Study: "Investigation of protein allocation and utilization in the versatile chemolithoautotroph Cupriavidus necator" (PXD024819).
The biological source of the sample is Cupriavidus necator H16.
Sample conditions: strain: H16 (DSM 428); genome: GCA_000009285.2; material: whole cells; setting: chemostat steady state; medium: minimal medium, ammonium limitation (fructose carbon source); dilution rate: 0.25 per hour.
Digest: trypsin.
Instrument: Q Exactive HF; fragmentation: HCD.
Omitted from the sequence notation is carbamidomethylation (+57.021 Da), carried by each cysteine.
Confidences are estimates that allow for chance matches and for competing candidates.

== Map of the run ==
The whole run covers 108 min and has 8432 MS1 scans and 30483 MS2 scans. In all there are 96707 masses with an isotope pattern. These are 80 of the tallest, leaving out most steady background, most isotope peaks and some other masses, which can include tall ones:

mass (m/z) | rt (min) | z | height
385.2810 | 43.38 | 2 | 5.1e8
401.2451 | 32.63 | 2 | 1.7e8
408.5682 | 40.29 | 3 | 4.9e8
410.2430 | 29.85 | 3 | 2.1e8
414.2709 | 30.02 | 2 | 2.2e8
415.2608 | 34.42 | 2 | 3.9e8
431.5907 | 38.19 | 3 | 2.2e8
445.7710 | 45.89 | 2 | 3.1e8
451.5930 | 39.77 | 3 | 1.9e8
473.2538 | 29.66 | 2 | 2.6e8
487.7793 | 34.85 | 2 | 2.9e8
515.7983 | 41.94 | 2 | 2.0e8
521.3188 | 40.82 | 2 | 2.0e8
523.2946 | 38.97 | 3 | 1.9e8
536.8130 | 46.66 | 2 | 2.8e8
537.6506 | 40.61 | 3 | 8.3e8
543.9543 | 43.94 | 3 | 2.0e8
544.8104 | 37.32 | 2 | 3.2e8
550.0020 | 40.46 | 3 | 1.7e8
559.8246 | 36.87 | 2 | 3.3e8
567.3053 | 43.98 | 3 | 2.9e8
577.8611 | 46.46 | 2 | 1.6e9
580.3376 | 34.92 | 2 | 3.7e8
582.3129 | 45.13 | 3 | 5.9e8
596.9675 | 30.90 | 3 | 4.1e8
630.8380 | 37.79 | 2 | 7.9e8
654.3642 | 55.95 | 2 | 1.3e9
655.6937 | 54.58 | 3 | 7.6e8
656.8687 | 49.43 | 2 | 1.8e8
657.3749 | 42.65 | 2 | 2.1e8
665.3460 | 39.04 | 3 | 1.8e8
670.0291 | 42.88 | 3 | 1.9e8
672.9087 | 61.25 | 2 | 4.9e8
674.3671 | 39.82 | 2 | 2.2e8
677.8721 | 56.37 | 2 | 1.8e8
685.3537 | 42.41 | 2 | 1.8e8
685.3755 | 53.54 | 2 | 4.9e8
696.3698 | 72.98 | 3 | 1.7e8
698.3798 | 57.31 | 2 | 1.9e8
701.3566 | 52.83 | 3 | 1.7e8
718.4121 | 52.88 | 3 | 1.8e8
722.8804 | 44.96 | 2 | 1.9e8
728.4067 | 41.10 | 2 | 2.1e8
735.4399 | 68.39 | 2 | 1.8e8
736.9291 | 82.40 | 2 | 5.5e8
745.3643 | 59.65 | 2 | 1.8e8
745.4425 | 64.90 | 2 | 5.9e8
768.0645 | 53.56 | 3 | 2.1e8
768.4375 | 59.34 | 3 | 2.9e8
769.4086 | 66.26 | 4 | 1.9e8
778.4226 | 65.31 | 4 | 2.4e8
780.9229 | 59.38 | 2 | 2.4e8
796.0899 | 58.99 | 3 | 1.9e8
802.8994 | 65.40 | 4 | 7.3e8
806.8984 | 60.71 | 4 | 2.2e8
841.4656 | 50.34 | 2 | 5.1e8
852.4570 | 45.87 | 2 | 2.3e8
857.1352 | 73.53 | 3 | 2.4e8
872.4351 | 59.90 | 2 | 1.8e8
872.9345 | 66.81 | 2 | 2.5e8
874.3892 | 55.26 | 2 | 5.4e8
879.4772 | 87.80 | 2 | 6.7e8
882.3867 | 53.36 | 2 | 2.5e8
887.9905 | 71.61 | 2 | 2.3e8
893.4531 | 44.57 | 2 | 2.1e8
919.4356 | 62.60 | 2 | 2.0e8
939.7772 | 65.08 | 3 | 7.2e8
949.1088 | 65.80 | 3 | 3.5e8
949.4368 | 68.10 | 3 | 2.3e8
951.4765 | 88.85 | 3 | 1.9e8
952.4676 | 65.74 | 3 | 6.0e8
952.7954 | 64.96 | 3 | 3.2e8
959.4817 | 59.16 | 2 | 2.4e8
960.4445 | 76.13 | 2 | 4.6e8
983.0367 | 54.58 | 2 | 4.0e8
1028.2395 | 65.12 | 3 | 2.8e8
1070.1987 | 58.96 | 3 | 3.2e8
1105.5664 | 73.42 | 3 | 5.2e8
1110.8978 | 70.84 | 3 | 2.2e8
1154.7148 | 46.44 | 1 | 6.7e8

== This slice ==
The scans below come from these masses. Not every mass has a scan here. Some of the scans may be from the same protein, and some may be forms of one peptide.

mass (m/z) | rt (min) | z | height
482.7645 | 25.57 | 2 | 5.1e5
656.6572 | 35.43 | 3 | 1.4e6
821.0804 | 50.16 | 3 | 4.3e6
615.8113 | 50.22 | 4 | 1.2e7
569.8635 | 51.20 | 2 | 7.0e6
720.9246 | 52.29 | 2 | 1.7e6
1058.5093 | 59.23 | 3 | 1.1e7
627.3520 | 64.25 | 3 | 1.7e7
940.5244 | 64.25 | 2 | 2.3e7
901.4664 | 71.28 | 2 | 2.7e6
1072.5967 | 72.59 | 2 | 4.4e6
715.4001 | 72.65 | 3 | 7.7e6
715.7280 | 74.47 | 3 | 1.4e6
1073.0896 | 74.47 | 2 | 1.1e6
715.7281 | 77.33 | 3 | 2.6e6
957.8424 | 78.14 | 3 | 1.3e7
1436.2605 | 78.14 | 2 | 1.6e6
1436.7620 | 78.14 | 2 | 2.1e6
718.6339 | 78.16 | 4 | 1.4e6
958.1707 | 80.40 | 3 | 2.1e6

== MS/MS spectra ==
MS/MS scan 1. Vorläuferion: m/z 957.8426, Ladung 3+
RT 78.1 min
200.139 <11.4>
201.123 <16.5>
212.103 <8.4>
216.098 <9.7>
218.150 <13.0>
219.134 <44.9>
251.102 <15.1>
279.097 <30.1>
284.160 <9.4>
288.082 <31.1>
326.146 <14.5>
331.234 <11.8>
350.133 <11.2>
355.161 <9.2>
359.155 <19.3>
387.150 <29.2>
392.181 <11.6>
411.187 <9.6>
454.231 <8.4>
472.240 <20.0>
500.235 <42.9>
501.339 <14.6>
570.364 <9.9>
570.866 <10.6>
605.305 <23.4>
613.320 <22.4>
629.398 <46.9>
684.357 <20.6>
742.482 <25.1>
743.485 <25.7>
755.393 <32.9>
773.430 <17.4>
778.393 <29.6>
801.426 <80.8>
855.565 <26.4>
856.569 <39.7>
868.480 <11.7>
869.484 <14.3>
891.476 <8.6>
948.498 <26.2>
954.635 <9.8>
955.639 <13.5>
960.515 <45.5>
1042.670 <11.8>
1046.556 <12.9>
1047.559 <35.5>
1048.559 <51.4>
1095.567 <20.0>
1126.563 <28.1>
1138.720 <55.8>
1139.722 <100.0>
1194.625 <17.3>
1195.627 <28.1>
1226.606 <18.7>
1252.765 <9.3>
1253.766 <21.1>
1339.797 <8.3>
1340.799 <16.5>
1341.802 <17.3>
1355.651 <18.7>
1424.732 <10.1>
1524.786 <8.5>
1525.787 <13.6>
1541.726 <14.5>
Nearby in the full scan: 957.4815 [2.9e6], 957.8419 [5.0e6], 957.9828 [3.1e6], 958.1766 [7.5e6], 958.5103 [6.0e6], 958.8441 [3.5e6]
Assigned peaks: y2-H2O at 200.139, y2-NH3 at 201.123, y2 at 218.150, internal PSV at 284.160, b3 at 288.082, y3 at 331.234, a4 at 359.155, b4 at 387.150, a5 at 472.240, b5 at 500.235, y5 at 501.339, b6 at 613.320, y7 at 629.398, b7 at 684.357, y8 at 742.482, b8 at 755.393, y9 at 855.565, b9 at 868.480, y10 at 954.635, y12 at 1138.720, y13 at 1252.765, y14 at 1339.797
Best hit: N[+0.9840]GDVLIAAITSCTNTSNPSVLLGAGLLAK
Confidence: probable
Lower-ranked matches: none
Protein: Aconitate hydratase (acnA, Q0K8F1)

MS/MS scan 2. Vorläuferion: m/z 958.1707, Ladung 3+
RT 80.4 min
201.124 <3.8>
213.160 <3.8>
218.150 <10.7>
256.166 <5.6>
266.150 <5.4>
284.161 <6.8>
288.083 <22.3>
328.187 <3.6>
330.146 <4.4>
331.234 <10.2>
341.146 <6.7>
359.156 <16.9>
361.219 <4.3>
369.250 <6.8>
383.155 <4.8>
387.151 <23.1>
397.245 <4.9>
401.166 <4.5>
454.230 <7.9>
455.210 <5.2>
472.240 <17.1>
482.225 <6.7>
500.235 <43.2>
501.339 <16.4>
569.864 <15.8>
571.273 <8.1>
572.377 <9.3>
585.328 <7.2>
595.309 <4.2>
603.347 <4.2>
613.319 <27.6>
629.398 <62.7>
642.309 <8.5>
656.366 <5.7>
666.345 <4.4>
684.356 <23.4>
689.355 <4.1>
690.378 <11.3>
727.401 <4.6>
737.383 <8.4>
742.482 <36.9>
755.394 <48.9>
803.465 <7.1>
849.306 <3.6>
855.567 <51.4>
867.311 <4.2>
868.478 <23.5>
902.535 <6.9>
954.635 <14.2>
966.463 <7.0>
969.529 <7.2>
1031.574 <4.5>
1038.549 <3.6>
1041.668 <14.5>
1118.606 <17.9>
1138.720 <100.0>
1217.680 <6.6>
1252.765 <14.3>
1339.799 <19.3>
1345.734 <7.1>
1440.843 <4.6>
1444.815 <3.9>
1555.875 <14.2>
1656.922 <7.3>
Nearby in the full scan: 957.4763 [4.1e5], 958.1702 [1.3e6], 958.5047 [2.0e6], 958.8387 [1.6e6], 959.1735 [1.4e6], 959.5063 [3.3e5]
Compared with scan 1, the neutral mass is about 0.98 Da heavier. The peaks in common include that scan's y5, y7, y8, y9, y10, y12, y13 and y14.
Assigned peaks: y2-NH3 at 201.124, internal VL at 213.160, y2 at 218.150, internal IAA at 256.166, internal PSV-H2O at 266.150, internal PSV at 284.161, b3 at 288.083, internal DVL at 328.187, y3 at 331.234, a4 at 359.156, internal LIAA at 369.250, b4 at 387.151, internal PSVL at 397.245, a5 at 472.240, b5-H2O at 482.225, b5 at 500.235, y5 at 501.339, y12++ at 569.864, y6 at 572.377, a6 at 585.328, b6-H2O at 595.309, b6 at 613.319, y7 at 629.398, a7 at 656.366, b7-H2O at 666.345, b7 at 684.356, a8 at 727.401, b8-H2O at 737.383, y8 at 742.482, b8 at 755.394, y9 at 855.567, b9 at 868.478, y10 at 954.635, b10 at 969.529, b11-H2O at 1038.549, y11 at 1041.668, y12 at 1138.720, y13 at 1252.765, y14 at 1339.799, y15 at 1440.843, y16 at 1555.875, y17 at 1656.922
Best hit: N[+0.9840]GDVLIAAITSCTN[+0.9840]TSNPSVLLGAGLLAK
Confidence: secure
Lower-ranked matches: none
Protein: Aconitate hydratase (acnA, Q0K8F1)

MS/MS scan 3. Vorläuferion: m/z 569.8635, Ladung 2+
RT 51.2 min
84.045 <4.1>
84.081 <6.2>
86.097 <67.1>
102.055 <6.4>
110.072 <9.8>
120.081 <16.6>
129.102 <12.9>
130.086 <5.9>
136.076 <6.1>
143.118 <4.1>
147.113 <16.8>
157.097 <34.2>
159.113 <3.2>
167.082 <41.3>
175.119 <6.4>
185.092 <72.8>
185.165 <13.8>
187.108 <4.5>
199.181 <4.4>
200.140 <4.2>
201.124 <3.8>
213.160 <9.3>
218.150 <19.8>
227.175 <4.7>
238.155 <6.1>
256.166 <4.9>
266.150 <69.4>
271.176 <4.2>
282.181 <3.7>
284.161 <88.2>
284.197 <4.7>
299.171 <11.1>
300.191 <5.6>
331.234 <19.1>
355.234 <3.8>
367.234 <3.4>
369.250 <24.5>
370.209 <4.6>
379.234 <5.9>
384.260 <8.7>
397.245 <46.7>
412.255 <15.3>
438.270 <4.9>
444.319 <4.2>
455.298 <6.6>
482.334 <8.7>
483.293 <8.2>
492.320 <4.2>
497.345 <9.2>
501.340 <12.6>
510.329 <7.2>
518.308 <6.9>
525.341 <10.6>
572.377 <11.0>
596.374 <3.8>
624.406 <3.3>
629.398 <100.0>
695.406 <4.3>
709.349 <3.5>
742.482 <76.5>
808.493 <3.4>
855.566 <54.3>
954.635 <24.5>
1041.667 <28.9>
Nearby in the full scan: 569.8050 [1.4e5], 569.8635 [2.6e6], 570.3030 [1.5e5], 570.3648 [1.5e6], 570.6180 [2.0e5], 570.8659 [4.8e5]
Relative to scan 1, this peptide measures about 1732.79 Da lighter. Shared peaks include scan 1's y2, y3, y5, y7, y8, y9 and y10.
Assigned peaks: imm. K-NH3 at 84.081, imm. L/I at 86.097, y1-H2O at 129.102, y1-NH3 at 130.086, y1 at 147.113, a2 at 157.097, internal SV-CO at 159.113, b2-H2O at 167.082, b2 at 185.092, internal VL-CO at 185.165, internal SV at 187.108, internal LL-CO at 199.181, y2-H2O at 200.140, y2-NH3 at 201.124, internal VL at 213.160, y2 at 218.150, internal LL at 227.175, a3 at 256.166, b3-H2O at 266.150, internal SVL-H2O at 282.181, b3 at 284.161, internal LLG at 284.197, internal LGAG at 299.171, internal SVL at 300.191, y3 at 331.234, internal LLGA at 355.234, a4 at 369.250, b4-H2O at 379.234, b4 at 397.245, y4 at 444.319, a5 at 482.334, b5-H2O at 492.320, y5 at 501.340, b5 at 510.329, y6 at 572.377, y7 at 629.398, b8 at 695.406, y8 at 742.482, b9 at 808.493, y9 at 855.566, y10 at 954.635, y11 at 1041.667
Best hit: PSVLLGAGLLAK
Confidence: secure
Lower-ranked matches: none
Protein: Aconitate hydratase (acnA, Q0K8F1)

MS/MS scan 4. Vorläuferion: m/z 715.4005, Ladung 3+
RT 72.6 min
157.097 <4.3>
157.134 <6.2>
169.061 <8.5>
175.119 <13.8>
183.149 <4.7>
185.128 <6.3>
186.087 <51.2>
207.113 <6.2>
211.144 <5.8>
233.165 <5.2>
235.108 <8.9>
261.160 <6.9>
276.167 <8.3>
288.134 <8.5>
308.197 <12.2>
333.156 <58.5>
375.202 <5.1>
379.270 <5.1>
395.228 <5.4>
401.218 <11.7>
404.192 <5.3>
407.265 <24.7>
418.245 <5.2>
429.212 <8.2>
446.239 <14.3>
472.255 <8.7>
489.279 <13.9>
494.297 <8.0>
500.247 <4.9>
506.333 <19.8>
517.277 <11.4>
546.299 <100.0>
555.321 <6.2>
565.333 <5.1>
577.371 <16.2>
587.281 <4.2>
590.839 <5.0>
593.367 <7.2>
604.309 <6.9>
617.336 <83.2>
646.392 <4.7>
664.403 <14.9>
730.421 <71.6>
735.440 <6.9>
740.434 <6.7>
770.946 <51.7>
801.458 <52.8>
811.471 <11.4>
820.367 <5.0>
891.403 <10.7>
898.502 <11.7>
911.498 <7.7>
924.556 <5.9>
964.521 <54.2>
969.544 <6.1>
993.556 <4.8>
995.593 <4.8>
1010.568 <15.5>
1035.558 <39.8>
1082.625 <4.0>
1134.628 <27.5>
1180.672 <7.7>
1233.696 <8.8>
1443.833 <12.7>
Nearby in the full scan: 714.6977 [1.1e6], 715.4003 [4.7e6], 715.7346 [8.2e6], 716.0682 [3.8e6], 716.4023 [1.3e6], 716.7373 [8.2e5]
Assigned peaks: internal LA-CO at 157.134, b2-NH3 at 169.061, y1 at 175.119, internal PL-CO at 183.149, internal LA at 185.128, b2 at 186.087, internal AY-CO at 207.113, internal PL at 211.144, internal FL-CO at 233.165, internal AY at 235.108, internal FL at 261.160, y2 at 276.167, internal PPL at 308.197, b3 at 333.156, internal NFL at 375.202, internal SPPL at 395.228, internal PPLV at 407.265, a4 at 418.245, b4-NH3 at 429.212, b4 at 446.239, y4-NH3 at 472.255, y4 at 489.279, b5-NH3 at 500.247, internal PPLVV at 506.333, b5 at 517.277, y5 at 546.299, internal PPLVVA at 577.371, b6-NH3 at 587.281, b6 at 604.309, y6 at 617.336, y7 at 730.421, y15++ at 770.946, y8 at 801.458, b9 at 911.498, y9 at 964.521, b10 at 1010.568, y10 at 1035.558, y11 at 1134.628, b12 at 1180.672, y12 at 1233.696, y14 at 1443.833
Best hit: ANFLASPPLVVAYAIAGNVTR
Confidence: secure
Lower-ranked matches: none
Protein: Aconitate hydratase (acnA, Q0K8F1)

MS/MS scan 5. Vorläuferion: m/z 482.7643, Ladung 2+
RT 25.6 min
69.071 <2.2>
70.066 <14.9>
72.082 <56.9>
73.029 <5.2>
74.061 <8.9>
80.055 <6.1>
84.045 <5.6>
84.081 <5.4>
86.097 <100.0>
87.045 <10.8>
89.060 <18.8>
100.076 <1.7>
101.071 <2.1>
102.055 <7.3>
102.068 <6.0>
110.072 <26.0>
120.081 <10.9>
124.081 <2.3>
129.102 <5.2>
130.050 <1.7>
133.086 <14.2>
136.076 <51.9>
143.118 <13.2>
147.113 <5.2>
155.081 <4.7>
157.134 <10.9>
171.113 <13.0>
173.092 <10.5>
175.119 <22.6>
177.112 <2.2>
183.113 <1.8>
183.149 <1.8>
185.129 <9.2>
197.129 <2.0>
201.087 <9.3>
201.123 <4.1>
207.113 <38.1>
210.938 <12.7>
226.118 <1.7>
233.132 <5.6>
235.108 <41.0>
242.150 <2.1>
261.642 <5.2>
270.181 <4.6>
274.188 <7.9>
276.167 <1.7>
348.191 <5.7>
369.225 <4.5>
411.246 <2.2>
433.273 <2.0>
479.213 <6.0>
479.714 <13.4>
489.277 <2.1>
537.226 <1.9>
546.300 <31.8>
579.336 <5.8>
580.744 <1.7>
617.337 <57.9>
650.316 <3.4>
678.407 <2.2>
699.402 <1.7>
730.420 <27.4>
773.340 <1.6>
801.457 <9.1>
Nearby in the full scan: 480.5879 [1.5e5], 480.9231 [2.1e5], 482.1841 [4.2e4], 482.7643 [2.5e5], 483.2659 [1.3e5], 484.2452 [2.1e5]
Against scan 4, this peptide measures about 1179.67 Da lighter. The peaks in common include scan 4's y1, y2, y4, y5, y6, y7 and y8.
Assigned peaks: imm. V at 72.082, imm. T at 74.061, imm. L/I at 86.097, imm. Y at 136.076, internal AI-CO at 157.134, y1 at 175.119, internal VT-H2O at 183.113, internal AI at 185.129, internal VT at 201.123, a2 at 207.113, b2 at 235.108, internal IAG at 242.150, y2 at 276.167, b3 at 348.191, y4 at 489.277, y5 at 546.300, y6 at 617.337, y7 at 730.420, y8 at 801.457
Best hit: YAIAGNVTR
Confidence: secure
Lower-ranked matches: none
Protein: Aconitate hydratase (acnA, Q0K8F1)

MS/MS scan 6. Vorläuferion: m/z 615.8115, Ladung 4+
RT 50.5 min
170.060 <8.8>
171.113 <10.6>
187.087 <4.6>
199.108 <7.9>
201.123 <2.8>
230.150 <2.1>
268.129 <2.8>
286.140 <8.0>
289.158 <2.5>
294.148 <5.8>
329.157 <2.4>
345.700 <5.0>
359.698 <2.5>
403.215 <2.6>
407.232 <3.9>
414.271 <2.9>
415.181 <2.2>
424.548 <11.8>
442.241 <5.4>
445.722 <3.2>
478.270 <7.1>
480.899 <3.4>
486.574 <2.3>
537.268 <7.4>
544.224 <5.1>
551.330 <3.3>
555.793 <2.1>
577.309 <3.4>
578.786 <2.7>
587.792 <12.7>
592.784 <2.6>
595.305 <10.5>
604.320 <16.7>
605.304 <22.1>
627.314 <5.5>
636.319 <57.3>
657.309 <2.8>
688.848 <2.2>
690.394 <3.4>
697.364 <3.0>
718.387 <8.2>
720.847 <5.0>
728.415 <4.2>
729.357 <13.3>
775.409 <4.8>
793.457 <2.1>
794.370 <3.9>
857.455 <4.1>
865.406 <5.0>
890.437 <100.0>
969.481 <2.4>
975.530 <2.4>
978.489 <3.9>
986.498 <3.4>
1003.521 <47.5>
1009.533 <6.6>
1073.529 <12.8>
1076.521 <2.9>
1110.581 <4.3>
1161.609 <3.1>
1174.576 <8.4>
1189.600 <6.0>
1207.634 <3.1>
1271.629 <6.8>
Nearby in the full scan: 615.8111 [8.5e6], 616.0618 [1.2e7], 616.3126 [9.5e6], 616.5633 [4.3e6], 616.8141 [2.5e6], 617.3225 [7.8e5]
Assigned peaks: internal LG at 171.113, internal PT at 199.108, y2-CH4SO at 230.150, internal LGD at 286.140, y2 at 294.148, b3 at 329.157, b6++ at 359.698, y3 at 407.232, y4-CH4SO at 414.271, internal PTSE at 415.181, y11+++ at 424.548, b4 at 442.241, b8++ at 445.722, y4 at 478.270, y12+++ at 486.574, y9++ at 537.268, internal PTSEE at 544.224, y5-CH4SO at 551.330, y10-CH4SO++ at 555.793, a5 at 577.309, y10-H2O++ at 578.786, y10++ at 587.792, b10++ at 595.305, y11-CH4SO++ at 604.320, b5 at 605.304, y11-H2O++ at 627.314, y11++ at 636.319, internal PTSEEI at 657.309, a6 at 690.394, b6 at 718.387, y12-NH3++ at 720.847, y6 at 728.415, y12++ at 729.357, b7 at 775.409, y7-CH4SO at 793.457, y7 at 857.455, b8 at 890.437, a9 at 975.530, y8 at 986.498, b9 at 1003.521, y9-CH4SO at 1009.533, y9 at 1073.529, y10-CH4SO at 1110.581, a10 at 1161.609, y10 at 1174.576, b10 at 1189.600, y11-CH4SO at 1207.634, y11 at 1271.629
Best hit: GRDIYLGDIWPTSEEIHALM[+15.9949]K
Confidence: secure
Lower-ranked matches: none
Protein: Aconitate hydratase (acnA, Q0K8F1)

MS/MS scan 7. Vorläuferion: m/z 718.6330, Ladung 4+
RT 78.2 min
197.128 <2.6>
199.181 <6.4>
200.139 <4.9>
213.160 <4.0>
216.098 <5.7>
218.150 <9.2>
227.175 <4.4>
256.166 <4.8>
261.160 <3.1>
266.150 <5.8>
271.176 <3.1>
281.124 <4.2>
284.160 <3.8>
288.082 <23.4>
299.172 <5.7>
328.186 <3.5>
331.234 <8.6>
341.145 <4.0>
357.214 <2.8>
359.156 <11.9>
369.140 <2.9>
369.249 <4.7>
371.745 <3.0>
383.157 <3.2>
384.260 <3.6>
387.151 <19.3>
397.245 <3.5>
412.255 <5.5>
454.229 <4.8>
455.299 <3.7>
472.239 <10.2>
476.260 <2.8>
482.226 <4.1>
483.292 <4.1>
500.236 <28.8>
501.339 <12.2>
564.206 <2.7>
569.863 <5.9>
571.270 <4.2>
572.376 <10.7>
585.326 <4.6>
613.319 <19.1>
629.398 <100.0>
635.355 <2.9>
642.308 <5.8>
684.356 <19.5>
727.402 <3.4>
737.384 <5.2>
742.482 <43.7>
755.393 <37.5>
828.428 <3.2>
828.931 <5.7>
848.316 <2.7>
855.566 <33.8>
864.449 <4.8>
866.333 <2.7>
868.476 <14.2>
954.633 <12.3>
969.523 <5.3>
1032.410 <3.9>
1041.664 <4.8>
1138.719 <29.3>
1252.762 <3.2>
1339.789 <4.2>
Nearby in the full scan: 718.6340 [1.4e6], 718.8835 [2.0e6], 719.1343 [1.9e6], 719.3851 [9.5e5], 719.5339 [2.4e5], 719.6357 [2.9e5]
Same neutral mass as scan 1, in a different charge state and at about the same time. The peaks in common include that scan's y5, y7, y8, y9, y10, y12, y13 and y14.
Assigned peaks: internal LI-CO at 199.181, y2-H2O at 200.139, internal VL at 213.160, internal TN at 216.098, y2 at 218.150, internal LI at 227.175, internal IAA at 256.166, internal PSV-H2O at 266.150, internal PSV at 284.160, b3 at 288.082, internal LGAG at 299.172, internal DVL at 328.186, y3 at 331.234, internal AAIT at 357.214, a4 at 359.156, b4-H2O at 369.140, internal LIAA at 369.249, y8++ at 371.745, b4 at 387.151, internal PSVL at 397.245, a5 at 472.239, b5-H2O at 482.226, b5 at 500.236, y5 at 501.339, y12++ at 569.863, y6 at 572.376, a6 at 585.326, b6 at 613.319, y7 at 629.398, b7 at 684.356, a8 at 727.402, b8-H2O at 737.384, y8 at 742.482, b8 at 755.393, y9 at 855.566, b9 at 868.476, y10 at 954.633, b10 at 969.523, y11 at 1041.664, y12 at 1138.719, y13 at 1252.762, y14 at 1339.789
Best hit: N[+0.9840]GDVLIAAITSCTNTSNPSVLLGAGLLAK
Confidence: secure
Lower-ranked matches: none
Protein: Aconitate hydratase (acnA, Q0K8F1)

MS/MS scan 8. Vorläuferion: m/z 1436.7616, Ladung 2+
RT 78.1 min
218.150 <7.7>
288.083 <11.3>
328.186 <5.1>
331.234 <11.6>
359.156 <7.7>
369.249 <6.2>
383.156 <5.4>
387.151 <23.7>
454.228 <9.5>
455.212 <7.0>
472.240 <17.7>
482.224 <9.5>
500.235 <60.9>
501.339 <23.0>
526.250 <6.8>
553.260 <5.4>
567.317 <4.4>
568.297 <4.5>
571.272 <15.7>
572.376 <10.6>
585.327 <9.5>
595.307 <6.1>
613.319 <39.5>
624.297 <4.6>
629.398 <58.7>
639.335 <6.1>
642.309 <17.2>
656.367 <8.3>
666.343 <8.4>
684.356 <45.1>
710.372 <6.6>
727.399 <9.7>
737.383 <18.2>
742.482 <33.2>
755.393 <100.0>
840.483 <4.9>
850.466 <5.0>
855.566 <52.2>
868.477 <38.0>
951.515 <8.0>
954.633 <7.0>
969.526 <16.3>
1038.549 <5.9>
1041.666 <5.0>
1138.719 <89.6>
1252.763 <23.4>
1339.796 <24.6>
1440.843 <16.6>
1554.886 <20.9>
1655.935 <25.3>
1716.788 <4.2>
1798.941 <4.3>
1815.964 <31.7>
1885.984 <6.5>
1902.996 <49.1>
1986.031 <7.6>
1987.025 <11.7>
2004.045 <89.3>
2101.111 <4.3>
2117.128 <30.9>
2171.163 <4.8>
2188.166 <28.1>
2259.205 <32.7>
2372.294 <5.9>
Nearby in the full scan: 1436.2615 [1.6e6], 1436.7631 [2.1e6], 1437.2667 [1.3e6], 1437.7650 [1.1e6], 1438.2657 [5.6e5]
Assigned peaks: y2 at 218.150, b3 at 288.083, internal DVL at 328.186, y3 at 331.234, a4 at 359.156, internal LIAA at 369.249, b4 at 387.151, a5 at 472.240, b5-H2O at 482.224, b5 at 500.235, y5 at 501.339, y6 at 572.376, a6 at 585.327, b6-H2O at 595.307, b6 at 613.319, y7 at 629.398, b7-H2O at 666.343, b7 at 684.356, a8 at 727.399, b8-H2O at 737.383, y8 at 742.482, b8 at 755.393, a9 at 840.483, b9-H2O at 850.466, y9 at 855.566, b9 at 868.477, b10-H2O at 951.515, y10 at 954.633, b10 at 969.526, b11-H2O at 1038.549, y11 at 1041.666, y12 at 1138.719, y13 at 1252.763, y14 at 1339.796, y15 at 1440.843, y16 at 1554.886, y17 at 1655.935, b17-NH3 at 1716.788, y18-NH3 at 1798.941, y18 at 1815.964, y19-NH3 at 1885.984, y19 at 1902.996, y20-H2O at 1986.031, y20-NH3 at 1987.025, y20 at 2004.045, y21 at 2117.128, y22 at 2188.166, y23 at 2259.205, y24 at 2372.294
Best hit: N[+0.9840]GDVLIAAITSCTNTSNPSVLLGAGLLAK with an M+1 precursor
Confidence: probable
Lower-ranked matches: none
Protein: Aconitate hydratase (acnA, Q0K8F1)

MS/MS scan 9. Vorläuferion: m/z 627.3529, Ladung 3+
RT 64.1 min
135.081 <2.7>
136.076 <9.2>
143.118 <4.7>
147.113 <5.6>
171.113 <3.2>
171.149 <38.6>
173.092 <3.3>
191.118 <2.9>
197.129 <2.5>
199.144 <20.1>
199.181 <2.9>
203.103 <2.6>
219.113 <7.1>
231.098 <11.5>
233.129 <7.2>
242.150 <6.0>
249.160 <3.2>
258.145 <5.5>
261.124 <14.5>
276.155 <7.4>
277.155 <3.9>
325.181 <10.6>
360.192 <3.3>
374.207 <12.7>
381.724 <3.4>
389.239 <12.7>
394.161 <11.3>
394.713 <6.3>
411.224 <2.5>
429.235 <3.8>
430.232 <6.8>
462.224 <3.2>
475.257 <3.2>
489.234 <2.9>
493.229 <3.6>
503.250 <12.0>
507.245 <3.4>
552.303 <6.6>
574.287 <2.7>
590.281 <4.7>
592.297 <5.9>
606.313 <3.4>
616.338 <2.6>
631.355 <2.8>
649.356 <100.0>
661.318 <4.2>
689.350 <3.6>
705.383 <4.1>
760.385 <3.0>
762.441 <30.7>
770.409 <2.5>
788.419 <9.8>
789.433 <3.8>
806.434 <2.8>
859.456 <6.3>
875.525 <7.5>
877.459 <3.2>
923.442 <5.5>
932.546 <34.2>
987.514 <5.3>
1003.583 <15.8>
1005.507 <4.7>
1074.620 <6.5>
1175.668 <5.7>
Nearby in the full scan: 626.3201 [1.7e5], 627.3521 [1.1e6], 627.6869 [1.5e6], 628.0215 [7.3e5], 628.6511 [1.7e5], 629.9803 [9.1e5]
Assigned peaks: imm. Y at 136.076, internal GL-CO at 143.118, y1 at 147.113, internal GL at 171.113, a2 at 171.149, internal TA at 173.092, b2 at 199.144, internal TE-CO at 203.103, internal TE at 231.098, internal PY-CO at 233.129, internal AGL at 242.150, internal YL-CO at 249.160, y2-H2O at 258.145, internal PY at 261.124, y2 at 276.155, internal YL at 277.155, y5++ at 325.181, internal LPY at 374.207, y6++ at 381.724, y3 at 389.239, internal TEY at 394.161, b4-H2O at 411.224, b4 at 429.235, internal VTEY at 493.229, internal PYLE at 503.250, internal TEYL at 507.245, y4 at 552.303, b5-H2O at 574.287, b5 at 592.297, y5 at 649.356, b6 at 705.383, y6 at 762.441, b7-H2O at 788.419, b7 at 806.434, b8-H2O at 859.456, y7 at 875.525, b8 at 877.459, y8 at 932.546, b10-H2O at 987.514, y9 at 1003.583, y10 at 1074.620, y11 at 1175.668
Best hit: VVTEYLTAAGLLPYLEK
Confidence: secure
Lower-ranked matches: none
Protein: Aconitate hydratase (acnA, Q0K8F1)

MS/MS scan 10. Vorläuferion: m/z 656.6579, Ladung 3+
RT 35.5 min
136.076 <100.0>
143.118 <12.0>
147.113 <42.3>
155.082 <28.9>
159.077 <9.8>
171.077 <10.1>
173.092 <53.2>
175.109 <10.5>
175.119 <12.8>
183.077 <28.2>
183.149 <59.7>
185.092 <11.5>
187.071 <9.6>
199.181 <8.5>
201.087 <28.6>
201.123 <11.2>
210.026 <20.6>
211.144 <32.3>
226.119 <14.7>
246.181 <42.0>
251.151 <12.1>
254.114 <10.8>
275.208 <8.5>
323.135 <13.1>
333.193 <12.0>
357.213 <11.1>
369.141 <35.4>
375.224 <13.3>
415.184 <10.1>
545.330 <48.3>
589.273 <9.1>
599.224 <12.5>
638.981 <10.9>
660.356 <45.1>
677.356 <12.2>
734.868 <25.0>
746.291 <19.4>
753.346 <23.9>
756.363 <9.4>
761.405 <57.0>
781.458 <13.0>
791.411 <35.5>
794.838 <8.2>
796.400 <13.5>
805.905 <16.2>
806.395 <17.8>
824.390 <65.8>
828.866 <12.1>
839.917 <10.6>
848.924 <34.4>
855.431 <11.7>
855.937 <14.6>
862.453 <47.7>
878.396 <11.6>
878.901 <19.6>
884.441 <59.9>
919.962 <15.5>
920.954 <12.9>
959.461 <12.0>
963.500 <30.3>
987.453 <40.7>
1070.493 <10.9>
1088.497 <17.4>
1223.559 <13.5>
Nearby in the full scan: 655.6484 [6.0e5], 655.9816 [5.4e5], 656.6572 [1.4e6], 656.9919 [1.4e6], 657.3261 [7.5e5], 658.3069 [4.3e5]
Assigned peaks: imm. Y at 136.076, y1 at 147.113, internal AD-CO at 159.077, a2 at 173.092, b2-H2O at 183.077, internal AD at 187.071, b2 at 201.087, y2 at 246.181, b3-H2O at 254.114, y3-H2O at 357.213, b4-H2O at 369.141, y3 at 375.224, internal ADLD at 415.184, y5 at 545.330, y6 at 660.356, y12++ at 677.356, y13++ at 734.868, b7-H2O at 753.346, y7 at 761.405, y14++ at 791.411, b8-H2O at 824.390, y15-H2O++ at 839.917, y15++ at 848.924, y8 at 862.453, y16++ at 884.441, y17++ at 919.962, y9 at 963.500, b9-H2O at 987.453, b10-H2O at 1088.497
Best hit: EAADLDRAYTTTDGLEVK
Confidence: secure
Lower-ranked matches: none
Protein: Aconitate hydratase (acnA, Q0K8F1)

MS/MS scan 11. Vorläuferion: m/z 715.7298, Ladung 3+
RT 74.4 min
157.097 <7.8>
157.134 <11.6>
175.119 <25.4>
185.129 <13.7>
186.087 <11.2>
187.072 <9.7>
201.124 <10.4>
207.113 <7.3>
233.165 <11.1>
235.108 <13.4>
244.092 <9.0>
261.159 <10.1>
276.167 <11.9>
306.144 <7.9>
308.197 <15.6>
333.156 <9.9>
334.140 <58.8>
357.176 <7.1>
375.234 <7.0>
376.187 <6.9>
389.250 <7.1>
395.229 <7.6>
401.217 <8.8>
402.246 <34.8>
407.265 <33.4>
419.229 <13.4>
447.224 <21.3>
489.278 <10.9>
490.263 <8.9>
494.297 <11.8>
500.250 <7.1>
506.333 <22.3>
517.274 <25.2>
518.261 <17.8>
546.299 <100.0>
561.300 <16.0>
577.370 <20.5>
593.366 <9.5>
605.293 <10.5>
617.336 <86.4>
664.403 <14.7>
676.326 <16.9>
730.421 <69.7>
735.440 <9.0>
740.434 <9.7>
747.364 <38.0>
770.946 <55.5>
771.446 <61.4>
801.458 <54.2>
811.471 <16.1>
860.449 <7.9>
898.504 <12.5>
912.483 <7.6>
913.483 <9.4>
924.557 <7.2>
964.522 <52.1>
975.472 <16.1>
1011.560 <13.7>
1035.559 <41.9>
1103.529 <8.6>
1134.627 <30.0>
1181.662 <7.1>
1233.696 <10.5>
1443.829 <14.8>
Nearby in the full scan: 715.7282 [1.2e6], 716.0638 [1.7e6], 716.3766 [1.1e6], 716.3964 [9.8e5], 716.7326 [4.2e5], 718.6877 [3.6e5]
Relative to scan 4, the neutral mass is about 0.99 Da heavier. Recurring here: scan 4's y7, y8, y9, y10, y11, y12, y14 and y15++. Moved by the same mass: that scan's b2 to 187.072, b3 to 334.140, b4 to 447.224, b5 to 518.261, b6 to 605.293.
Assigned peaks: internal LA-CO at 157.134, y1 at 175.119, internal LA at 185.129, b2 at 187.072, internal VT at 201.124, internal AY-CO at 207.113, internal FL-CO at 233.165, internal AY at 235.108, internal FL at 261.159, y2 at 276.167, a3 at 306.144, internal PPL at 308.197, b3 at 334.140, y3 at 375.234, internal N[+0.9840]FL at 376.187, internal SPPL at 395.229, internal PPLV at 407.265, a4 at 419.229, b4 at 447.224, y4 at 489.278, a5 at 490.263, b5-H2O at 500.250, internal PPLVV at 506.333, b5 at 518.261, y5 at 546.299, internal PPLVVA at 577.370, b6 at 605.293, y6 at 617.336, y7 at 730.421, y15++ at 770.946, y15++ isotope at 771.446, y8 at 801.458, b9 at 912.483, y9 at 964.522, b10 at 1011.560, y10 at 1035.559, y11 at 1134.627, b12 at 1181.662, y12 at 1233.696, y14 at 1443.829
Best hit: AN[+0.9840]FLASPPLVVAYAIAGNVTR
Confidence: probable
Lower-ranked matches: none
Protein: Aconitate hydratase (acnA, Q0K8F1)

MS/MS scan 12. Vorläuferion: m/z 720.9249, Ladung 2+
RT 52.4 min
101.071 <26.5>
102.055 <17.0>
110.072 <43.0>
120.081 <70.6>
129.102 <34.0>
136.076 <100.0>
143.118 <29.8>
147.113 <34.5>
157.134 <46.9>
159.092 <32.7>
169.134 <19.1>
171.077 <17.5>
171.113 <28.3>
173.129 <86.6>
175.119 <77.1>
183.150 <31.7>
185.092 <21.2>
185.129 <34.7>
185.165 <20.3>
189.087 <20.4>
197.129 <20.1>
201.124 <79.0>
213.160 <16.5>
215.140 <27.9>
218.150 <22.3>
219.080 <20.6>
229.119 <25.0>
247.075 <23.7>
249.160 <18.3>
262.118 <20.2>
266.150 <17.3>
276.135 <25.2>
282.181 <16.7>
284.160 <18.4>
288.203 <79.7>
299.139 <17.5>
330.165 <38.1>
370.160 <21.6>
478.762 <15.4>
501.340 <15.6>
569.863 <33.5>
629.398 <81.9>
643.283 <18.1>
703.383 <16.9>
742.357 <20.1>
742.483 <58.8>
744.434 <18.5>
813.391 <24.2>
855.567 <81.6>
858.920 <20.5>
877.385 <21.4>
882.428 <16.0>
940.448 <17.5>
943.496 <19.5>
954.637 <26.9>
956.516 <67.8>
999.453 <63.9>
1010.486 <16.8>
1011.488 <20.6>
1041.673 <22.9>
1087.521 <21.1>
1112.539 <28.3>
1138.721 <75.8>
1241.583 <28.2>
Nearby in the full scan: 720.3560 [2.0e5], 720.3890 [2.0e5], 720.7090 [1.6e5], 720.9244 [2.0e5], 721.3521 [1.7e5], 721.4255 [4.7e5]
Relative to scan 3, the neutral mass is about 302.12 Da heavier. Shared peaks include scan 3's y1, y2, y5, y7, y8, y9, y10 and y11.
Assigned peaks: y1-H2O at 129.102, y1 at 147.113, b2-H2O at 171.077, b2 at 189.087, y2-NH3 at 201.124, y2 at 218.150, internal PSV-H2O at 266.150, internal PSV at 284.160, y5 at 501.340, y12++ at 569.863, y7 at 629.398, y8 at 742.483, y9 at 855.567, y10 at 954.637, y11 at 1041.673, y12 at 1138.721
Best hit: TSNPSVLLGAGLLAK
Confidence: secure
Lower-ranked matches: none
Protein: Aconitate hydratase (acnA, Q0K8F1)

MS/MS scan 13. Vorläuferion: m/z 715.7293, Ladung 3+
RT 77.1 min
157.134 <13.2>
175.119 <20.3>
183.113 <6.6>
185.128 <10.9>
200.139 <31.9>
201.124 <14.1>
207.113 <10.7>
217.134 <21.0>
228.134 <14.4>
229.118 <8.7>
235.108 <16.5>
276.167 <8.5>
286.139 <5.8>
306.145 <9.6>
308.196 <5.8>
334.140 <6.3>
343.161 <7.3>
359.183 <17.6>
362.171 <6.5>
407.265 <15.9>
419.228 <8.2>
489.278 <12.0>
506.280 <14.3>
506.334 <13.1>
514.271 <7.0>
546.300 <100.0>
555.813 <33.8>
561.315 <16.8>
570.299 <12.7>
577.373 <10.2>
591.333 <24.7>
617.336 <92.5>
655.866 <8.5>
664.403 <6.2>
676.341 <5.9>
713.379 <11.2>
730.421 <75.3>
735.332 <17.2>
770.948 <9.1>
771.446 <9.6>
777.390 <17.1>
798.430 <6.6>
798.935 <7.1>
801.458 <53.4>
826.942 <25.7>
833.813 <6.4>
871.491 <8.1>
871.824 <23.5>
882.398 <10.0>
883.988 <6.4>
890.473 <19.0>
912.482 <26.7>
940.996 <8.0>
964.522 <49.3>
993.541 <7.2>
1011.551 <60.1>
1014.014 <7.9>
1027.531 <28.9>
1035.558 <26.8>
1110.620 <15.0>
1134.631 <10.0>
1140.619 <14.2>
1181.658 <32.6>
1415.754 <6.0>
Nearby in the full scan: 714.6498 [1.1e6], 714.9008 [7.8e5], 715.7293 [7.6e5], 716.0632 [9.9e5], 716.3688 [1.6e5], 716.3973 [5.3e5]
Same precursor as scan 11, but 3 min later. The peaks in common include scan 11's y5, y6, y7, y8, y9, y10, y11 and y15++.
Assigned peaks: internal LA-CO at 157.134, y1 at 175.119, internal VT-H2O at 183.113, internal LA at 185.128, internal VT at 201.124, internal AY-CO at 207.113, internal AY at 235.108, y2 at 276.167, a3 at 306.145, internal PPL at 308.196, b3 at 334.140, internal PPLV at 407.265, internal FLAS at 419.228, y4 at 489.278, internal PPLVV at 506.334, y5 at 546.300, internal PPLVVA at 577.373, y6 at 617.336, y7 at 730.421, y15++ at 770.948, y15++ isotope at 771.446, y8 at 801.458, b9 at 912.482, y9 at 964.522, b10-H2O at 993.541, b10 at 1011.551, y10 at 1035.558, b11 at 1110.620, y11 at 1134.631, b12 at 1181.658, b14 at 1415.754
Best hit: AN[+0.9840]FLASPPLVVAYAIAGNVTR
Confidence: probable
Lower-ranked matches: none
Protein: Aconitate hydratase (acnA, Q0K8F1)

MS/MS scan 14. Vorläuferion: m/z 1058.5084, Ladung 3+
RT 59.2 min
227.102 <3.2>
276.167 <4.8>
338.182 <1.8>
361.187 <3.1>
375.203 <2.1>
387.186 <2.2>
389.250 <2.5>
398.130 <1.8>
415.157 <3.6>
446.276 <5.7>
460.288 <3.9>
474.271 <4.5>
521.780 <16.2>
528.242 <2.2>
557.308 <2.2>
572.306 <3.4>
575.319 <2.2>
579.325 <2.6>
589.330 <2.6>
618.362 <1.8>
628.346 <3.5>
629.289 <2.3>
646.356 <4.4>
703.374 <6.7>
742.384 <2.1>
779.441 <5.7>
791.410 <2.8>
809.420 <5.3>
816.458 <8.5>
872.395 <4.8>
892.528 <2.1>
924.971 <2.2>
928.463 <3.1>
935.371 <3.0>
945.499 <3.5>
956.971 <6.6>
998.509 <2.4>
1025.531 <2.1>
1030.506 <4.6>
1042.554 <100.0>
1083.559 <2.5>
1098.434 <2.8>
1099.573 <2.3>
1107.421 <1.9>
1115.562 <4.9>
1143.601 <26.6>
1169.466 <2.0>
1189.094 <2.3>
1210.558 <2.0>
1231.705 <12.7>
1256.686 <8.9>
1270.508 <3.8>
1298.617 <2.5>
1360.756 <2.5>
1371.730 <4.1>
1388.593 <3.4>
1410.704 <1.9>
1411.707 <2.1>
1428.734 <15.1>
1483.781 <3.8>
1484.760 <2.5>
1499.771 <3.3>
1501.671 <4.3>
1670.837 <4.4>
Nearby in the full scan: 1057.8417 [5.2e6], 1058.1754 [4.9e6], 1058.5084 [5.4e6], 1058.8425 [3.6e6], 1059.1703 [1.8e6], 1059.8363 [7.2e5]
Assigned peaks: internal PE at 227.102, y2 at 276.167, internal GFGV at 361.187, b4 at 375.203, internal GDLT at 387.186, y3 at 389.250, a5 at 446.276, y4 at 460.288, b5 at 474.271, y9++ at 521.780, b6-H2O at 557.308, y10++ at 572.306, b6 at 575.319, y5 at 589.330, a7 at 618.362, b7-H2O at 628.346, b7 at 646.356, y6 at 703.374, b8-H2O at 791.410, b8 at 809.420, y7 at 816.458, y8 at 945.499, y9-NH3 at 1025.531, y9 at 1042.554, y10 at 1143.601, b12-H2O at 1210.558, y11 at 1256.686, b13 at 1388.593, y13-NH3 at 1411.707, y13 at 1428.734, y14 at 1499.771, b14 at 1501.671, y16 at 1670.837
Best hit: LGFGVTAYGCTTCIGNAGDLTPELNEAITR with an M+2 precursor
Confidence: secure
Lower-ranked matches: none
Protein: Aconitate hydratase (acnA, Q0K8F1)

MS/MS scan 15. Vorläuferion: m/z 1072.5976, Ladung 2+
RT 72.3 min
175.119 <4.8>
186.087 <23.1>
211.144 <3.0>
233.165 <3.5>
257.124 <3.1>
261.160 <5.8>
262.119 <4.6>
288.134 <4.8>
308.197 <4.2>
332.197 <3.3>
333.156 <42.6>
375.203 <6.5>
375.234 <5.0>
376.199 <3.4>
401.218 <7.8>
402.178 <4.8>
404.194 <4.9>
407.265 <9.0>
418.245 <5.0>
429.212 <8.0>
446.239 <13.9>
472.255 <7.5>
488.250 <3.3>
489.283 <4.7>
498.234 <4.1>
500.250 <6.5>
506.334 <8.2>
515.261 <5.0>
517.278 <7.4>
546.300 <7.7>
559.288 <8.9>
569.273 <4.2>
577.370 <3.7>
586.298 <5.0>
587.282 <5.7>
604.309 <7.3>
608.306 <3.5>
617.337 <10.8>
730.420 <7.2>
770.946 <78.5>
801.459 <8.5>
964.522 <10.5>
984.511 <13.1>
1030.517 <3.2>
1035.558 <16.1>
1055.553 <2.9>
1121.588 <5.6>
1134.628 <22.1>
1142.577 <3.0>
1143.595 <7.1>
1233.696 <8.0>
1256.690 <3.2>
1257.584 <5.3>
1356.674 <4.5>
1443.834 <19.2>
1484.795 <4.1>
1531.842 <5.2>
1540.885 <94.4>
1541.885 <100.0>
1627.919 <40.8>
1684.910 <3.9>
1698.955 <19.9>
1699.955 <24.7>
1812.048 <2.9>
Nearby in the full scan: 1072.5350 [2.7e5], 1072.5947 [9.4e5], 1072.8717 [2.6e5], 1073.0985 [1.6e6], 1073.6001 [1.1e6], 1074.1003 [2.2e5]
The same neutral mass as scan 4, in a different charge state and at about the same time. The peaks in common include scan 4's y7, y8, y9, y10, y11, y12, y14 and y15++.
Assigned peaks: y1 at 175.119, b2 at 186.087, internal PL at 211.144, internal FL-CO at 233.165, internal FL at 261.160, internal NF at 262.119, internal PPL at 308.197, internal FLA at 332.197, b3 at 333.156, internal NFL at 375.203, y3 at 375.234, internal PPLV at 407.265, a4 at 418.245, b4-NH3 at 429.212, b4 at 446.239, y4-NH3 at 472.255, y4 at 489.283, b5-NH3 at 500.250, internal PPLVV at 506.334, b5 at 517.278, y5 at 546.300, internal PPLVVA at 577.370, b6-H2O at 586.298, b6-NH3 at 587.282, b6 at 604.309, y6 at 617.337, y7 at 730.420, y15++ at 770.946, y8 at 801.459, y9 at 964.522, y10 at 1035.558, y11 at 1134.628, y12 at 1233.696, y14 at 1443.834, y15 at 1540.885, y15 isotope at 1541.885, y16 at 1627.919, y17 at 1698.955, y17 isotope at 1699.955, y18 at 1812.048
Best hit: ANFLASPPLVVAYAIAGNVTR
Confidence: secure
Lower-ranked matches: none
Protein: Aconitate hydratase (acnA, Q0K8F1)
Probable co-eluting peptide: ATVSMPCTAVLIDLDGTLVDSAPDIVEAANR/3 at m/z 1072.21, with y9 at 984.511, y10 at 1055.553, y11 at 1142.577, y13 at 1356.674

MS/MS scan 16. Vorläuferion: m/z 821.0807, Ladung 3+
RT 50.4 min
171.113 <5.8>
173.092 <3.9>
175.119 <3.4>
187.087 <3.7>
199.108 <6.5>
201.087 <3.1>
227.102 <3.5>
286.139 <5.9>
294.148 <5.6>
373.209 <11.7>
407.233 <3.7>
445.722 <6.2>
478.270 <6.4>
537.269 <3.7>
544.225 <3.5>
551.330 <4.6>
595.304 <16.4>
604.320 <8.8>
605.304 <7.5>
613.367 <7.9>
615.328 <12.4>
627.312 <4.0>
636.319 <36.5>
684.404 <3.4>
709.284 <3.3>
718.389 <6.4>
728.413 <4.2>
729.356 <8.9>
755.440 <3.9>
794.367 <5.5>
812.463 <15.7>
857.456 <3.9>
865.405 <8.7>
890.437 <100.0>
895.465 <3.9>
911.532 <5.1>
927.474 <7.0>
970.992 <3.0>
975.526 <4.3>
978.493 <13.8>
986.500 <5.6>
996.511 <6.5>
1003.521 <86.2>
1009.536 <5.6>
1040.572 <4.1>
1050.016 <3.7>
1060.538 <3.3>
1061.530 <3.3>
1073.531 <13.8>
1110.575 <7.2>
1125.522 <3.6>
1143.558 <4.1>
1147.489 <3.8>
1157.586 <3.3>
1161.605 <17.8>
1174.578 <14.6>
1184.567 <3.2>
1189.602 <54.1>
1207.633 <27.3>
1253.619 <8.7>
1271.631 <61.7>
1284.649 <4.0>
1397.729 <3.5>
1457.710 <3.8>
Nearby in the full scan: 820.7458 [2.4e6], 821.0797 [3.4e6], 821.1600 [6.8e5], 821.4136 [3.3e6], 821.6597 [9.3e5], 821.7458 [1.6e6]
Assigned peaks: internal LG at 171.113, internal PT at 199.108, internal LGD at 286.139, y2 at 294.148, y3 at 407.233, b8++ at 445.722, y4 at 478.270, y9++ at 537.269, internal PTSEE at 544.225, y5-CH4SO at 551.330, b10++ at 595.304, y11-CH4SO++ at 604.320, b5 at 605.304, y5 at 615.328, y11-H2O++ at 627.312, y11++ at 636.319, b6 at 718.389, y6 at 728.413, y12++ at 729.356, y7 at 857.456, b8 at 890.437, a9 at 975.526, y8 at 986.500, b9 at 1003.521, y9-CH4SO at 1009.536, y9 at 1073.531, y10-CH4SO at 1110.575, a10 at 1161.605, y10 at 1174.578, b10 at 1189.602, y11-CH4SO at 1207.633, y11-H2O at 1253.619, y11 at 1271.631, y12 at 1457.710
Best hit: GRDIYLGDIWPTSEEIHALM[+15.9949]K with an M+1 precursor
Confidence: secure
Lower-ranked matches: none
Protein: Aconitate hydratase (acnA, Q0K8F1)

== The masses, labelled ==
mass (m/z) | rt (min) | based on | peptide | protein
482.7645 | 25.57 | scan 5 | YAIAGNVTR | acnA
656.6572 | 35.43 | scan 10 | EAADLDRAYTTTDGLEVK | acnA
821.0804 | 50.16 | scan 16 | GRDIYLGDIWPTSEEIHALM[+15.9949]K with an M+1 precursor | acnA
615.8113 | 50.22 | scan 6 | GRDIYLGDIWPTSEEIHALM[+15.9949]K | acnA
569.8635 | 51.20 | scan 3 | PSVLLGAGLLAK | acnA
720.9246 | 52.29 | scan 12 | TSNPSVLLGAGLLAK | acnA
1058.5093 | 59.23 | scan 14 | LGFGVTAYGCTTCIGNAGDLTPELNEAITR with an M+2 precursor | acnA
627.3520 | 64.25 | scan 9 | VVTEYLTAAGLLPYLEK | acnA
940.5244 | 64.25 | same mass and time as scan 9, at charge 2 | VVTEYLTAAGLLPYLEK | acnA
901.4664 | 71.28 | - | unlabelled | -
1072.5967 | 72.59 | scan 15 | ANFLASPPLVVAYAIAGNVTR | acnA
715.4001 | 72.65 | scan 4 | ANFLASPPLVVAYAIAGNVTR | acnA
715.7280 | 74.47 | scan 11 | AN[+0.9840]FLASPPLVVAYAIAGNVTR | acnA
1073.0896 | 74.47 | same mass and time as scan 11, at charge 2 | AN[+0.9840]FLASPPLVVAYAIAGNVTR | acnA
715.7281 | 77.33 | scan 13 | AN[+0.9840]FLASPPLVVAYAIAGNVTR | acnA
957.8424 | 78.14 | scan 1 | N[+0.9840]GDVLIAAITSCTNTSNPSVLLGAGLLAK | acnA
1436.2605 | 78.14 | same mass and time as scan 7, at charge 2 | N[+0.9840]GDVLIAAITSCTNTSNPSVLLGAGLLAK | acnA
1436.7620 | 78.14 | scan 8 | N[+0.9840]GDVLIAAITSCTNTSNPSVLLGAGLLAK with an M+1 precursor | acnA
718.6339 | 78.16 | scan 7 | N[+0.9840]GDVLIAAITSCTNTSNPSVLLGAGLLAK | acnA
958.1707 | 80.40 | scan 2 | N[+0.9840]GDVLIAAITSCTN[+0.9840]TSNPSVLLGAGLLAK | acnA

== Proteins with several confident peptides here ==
- Scans 1, 2, 3, 4, 5, 6, 7, 8, 9, 10, 11, 12, 13, 14, 15 and 16: 9 peptides of Aconitate hydratase (acnA, Q0K8F1). These scans cover residues 407-453, 476-522, 547-567 and 580-600 of its 901 residues.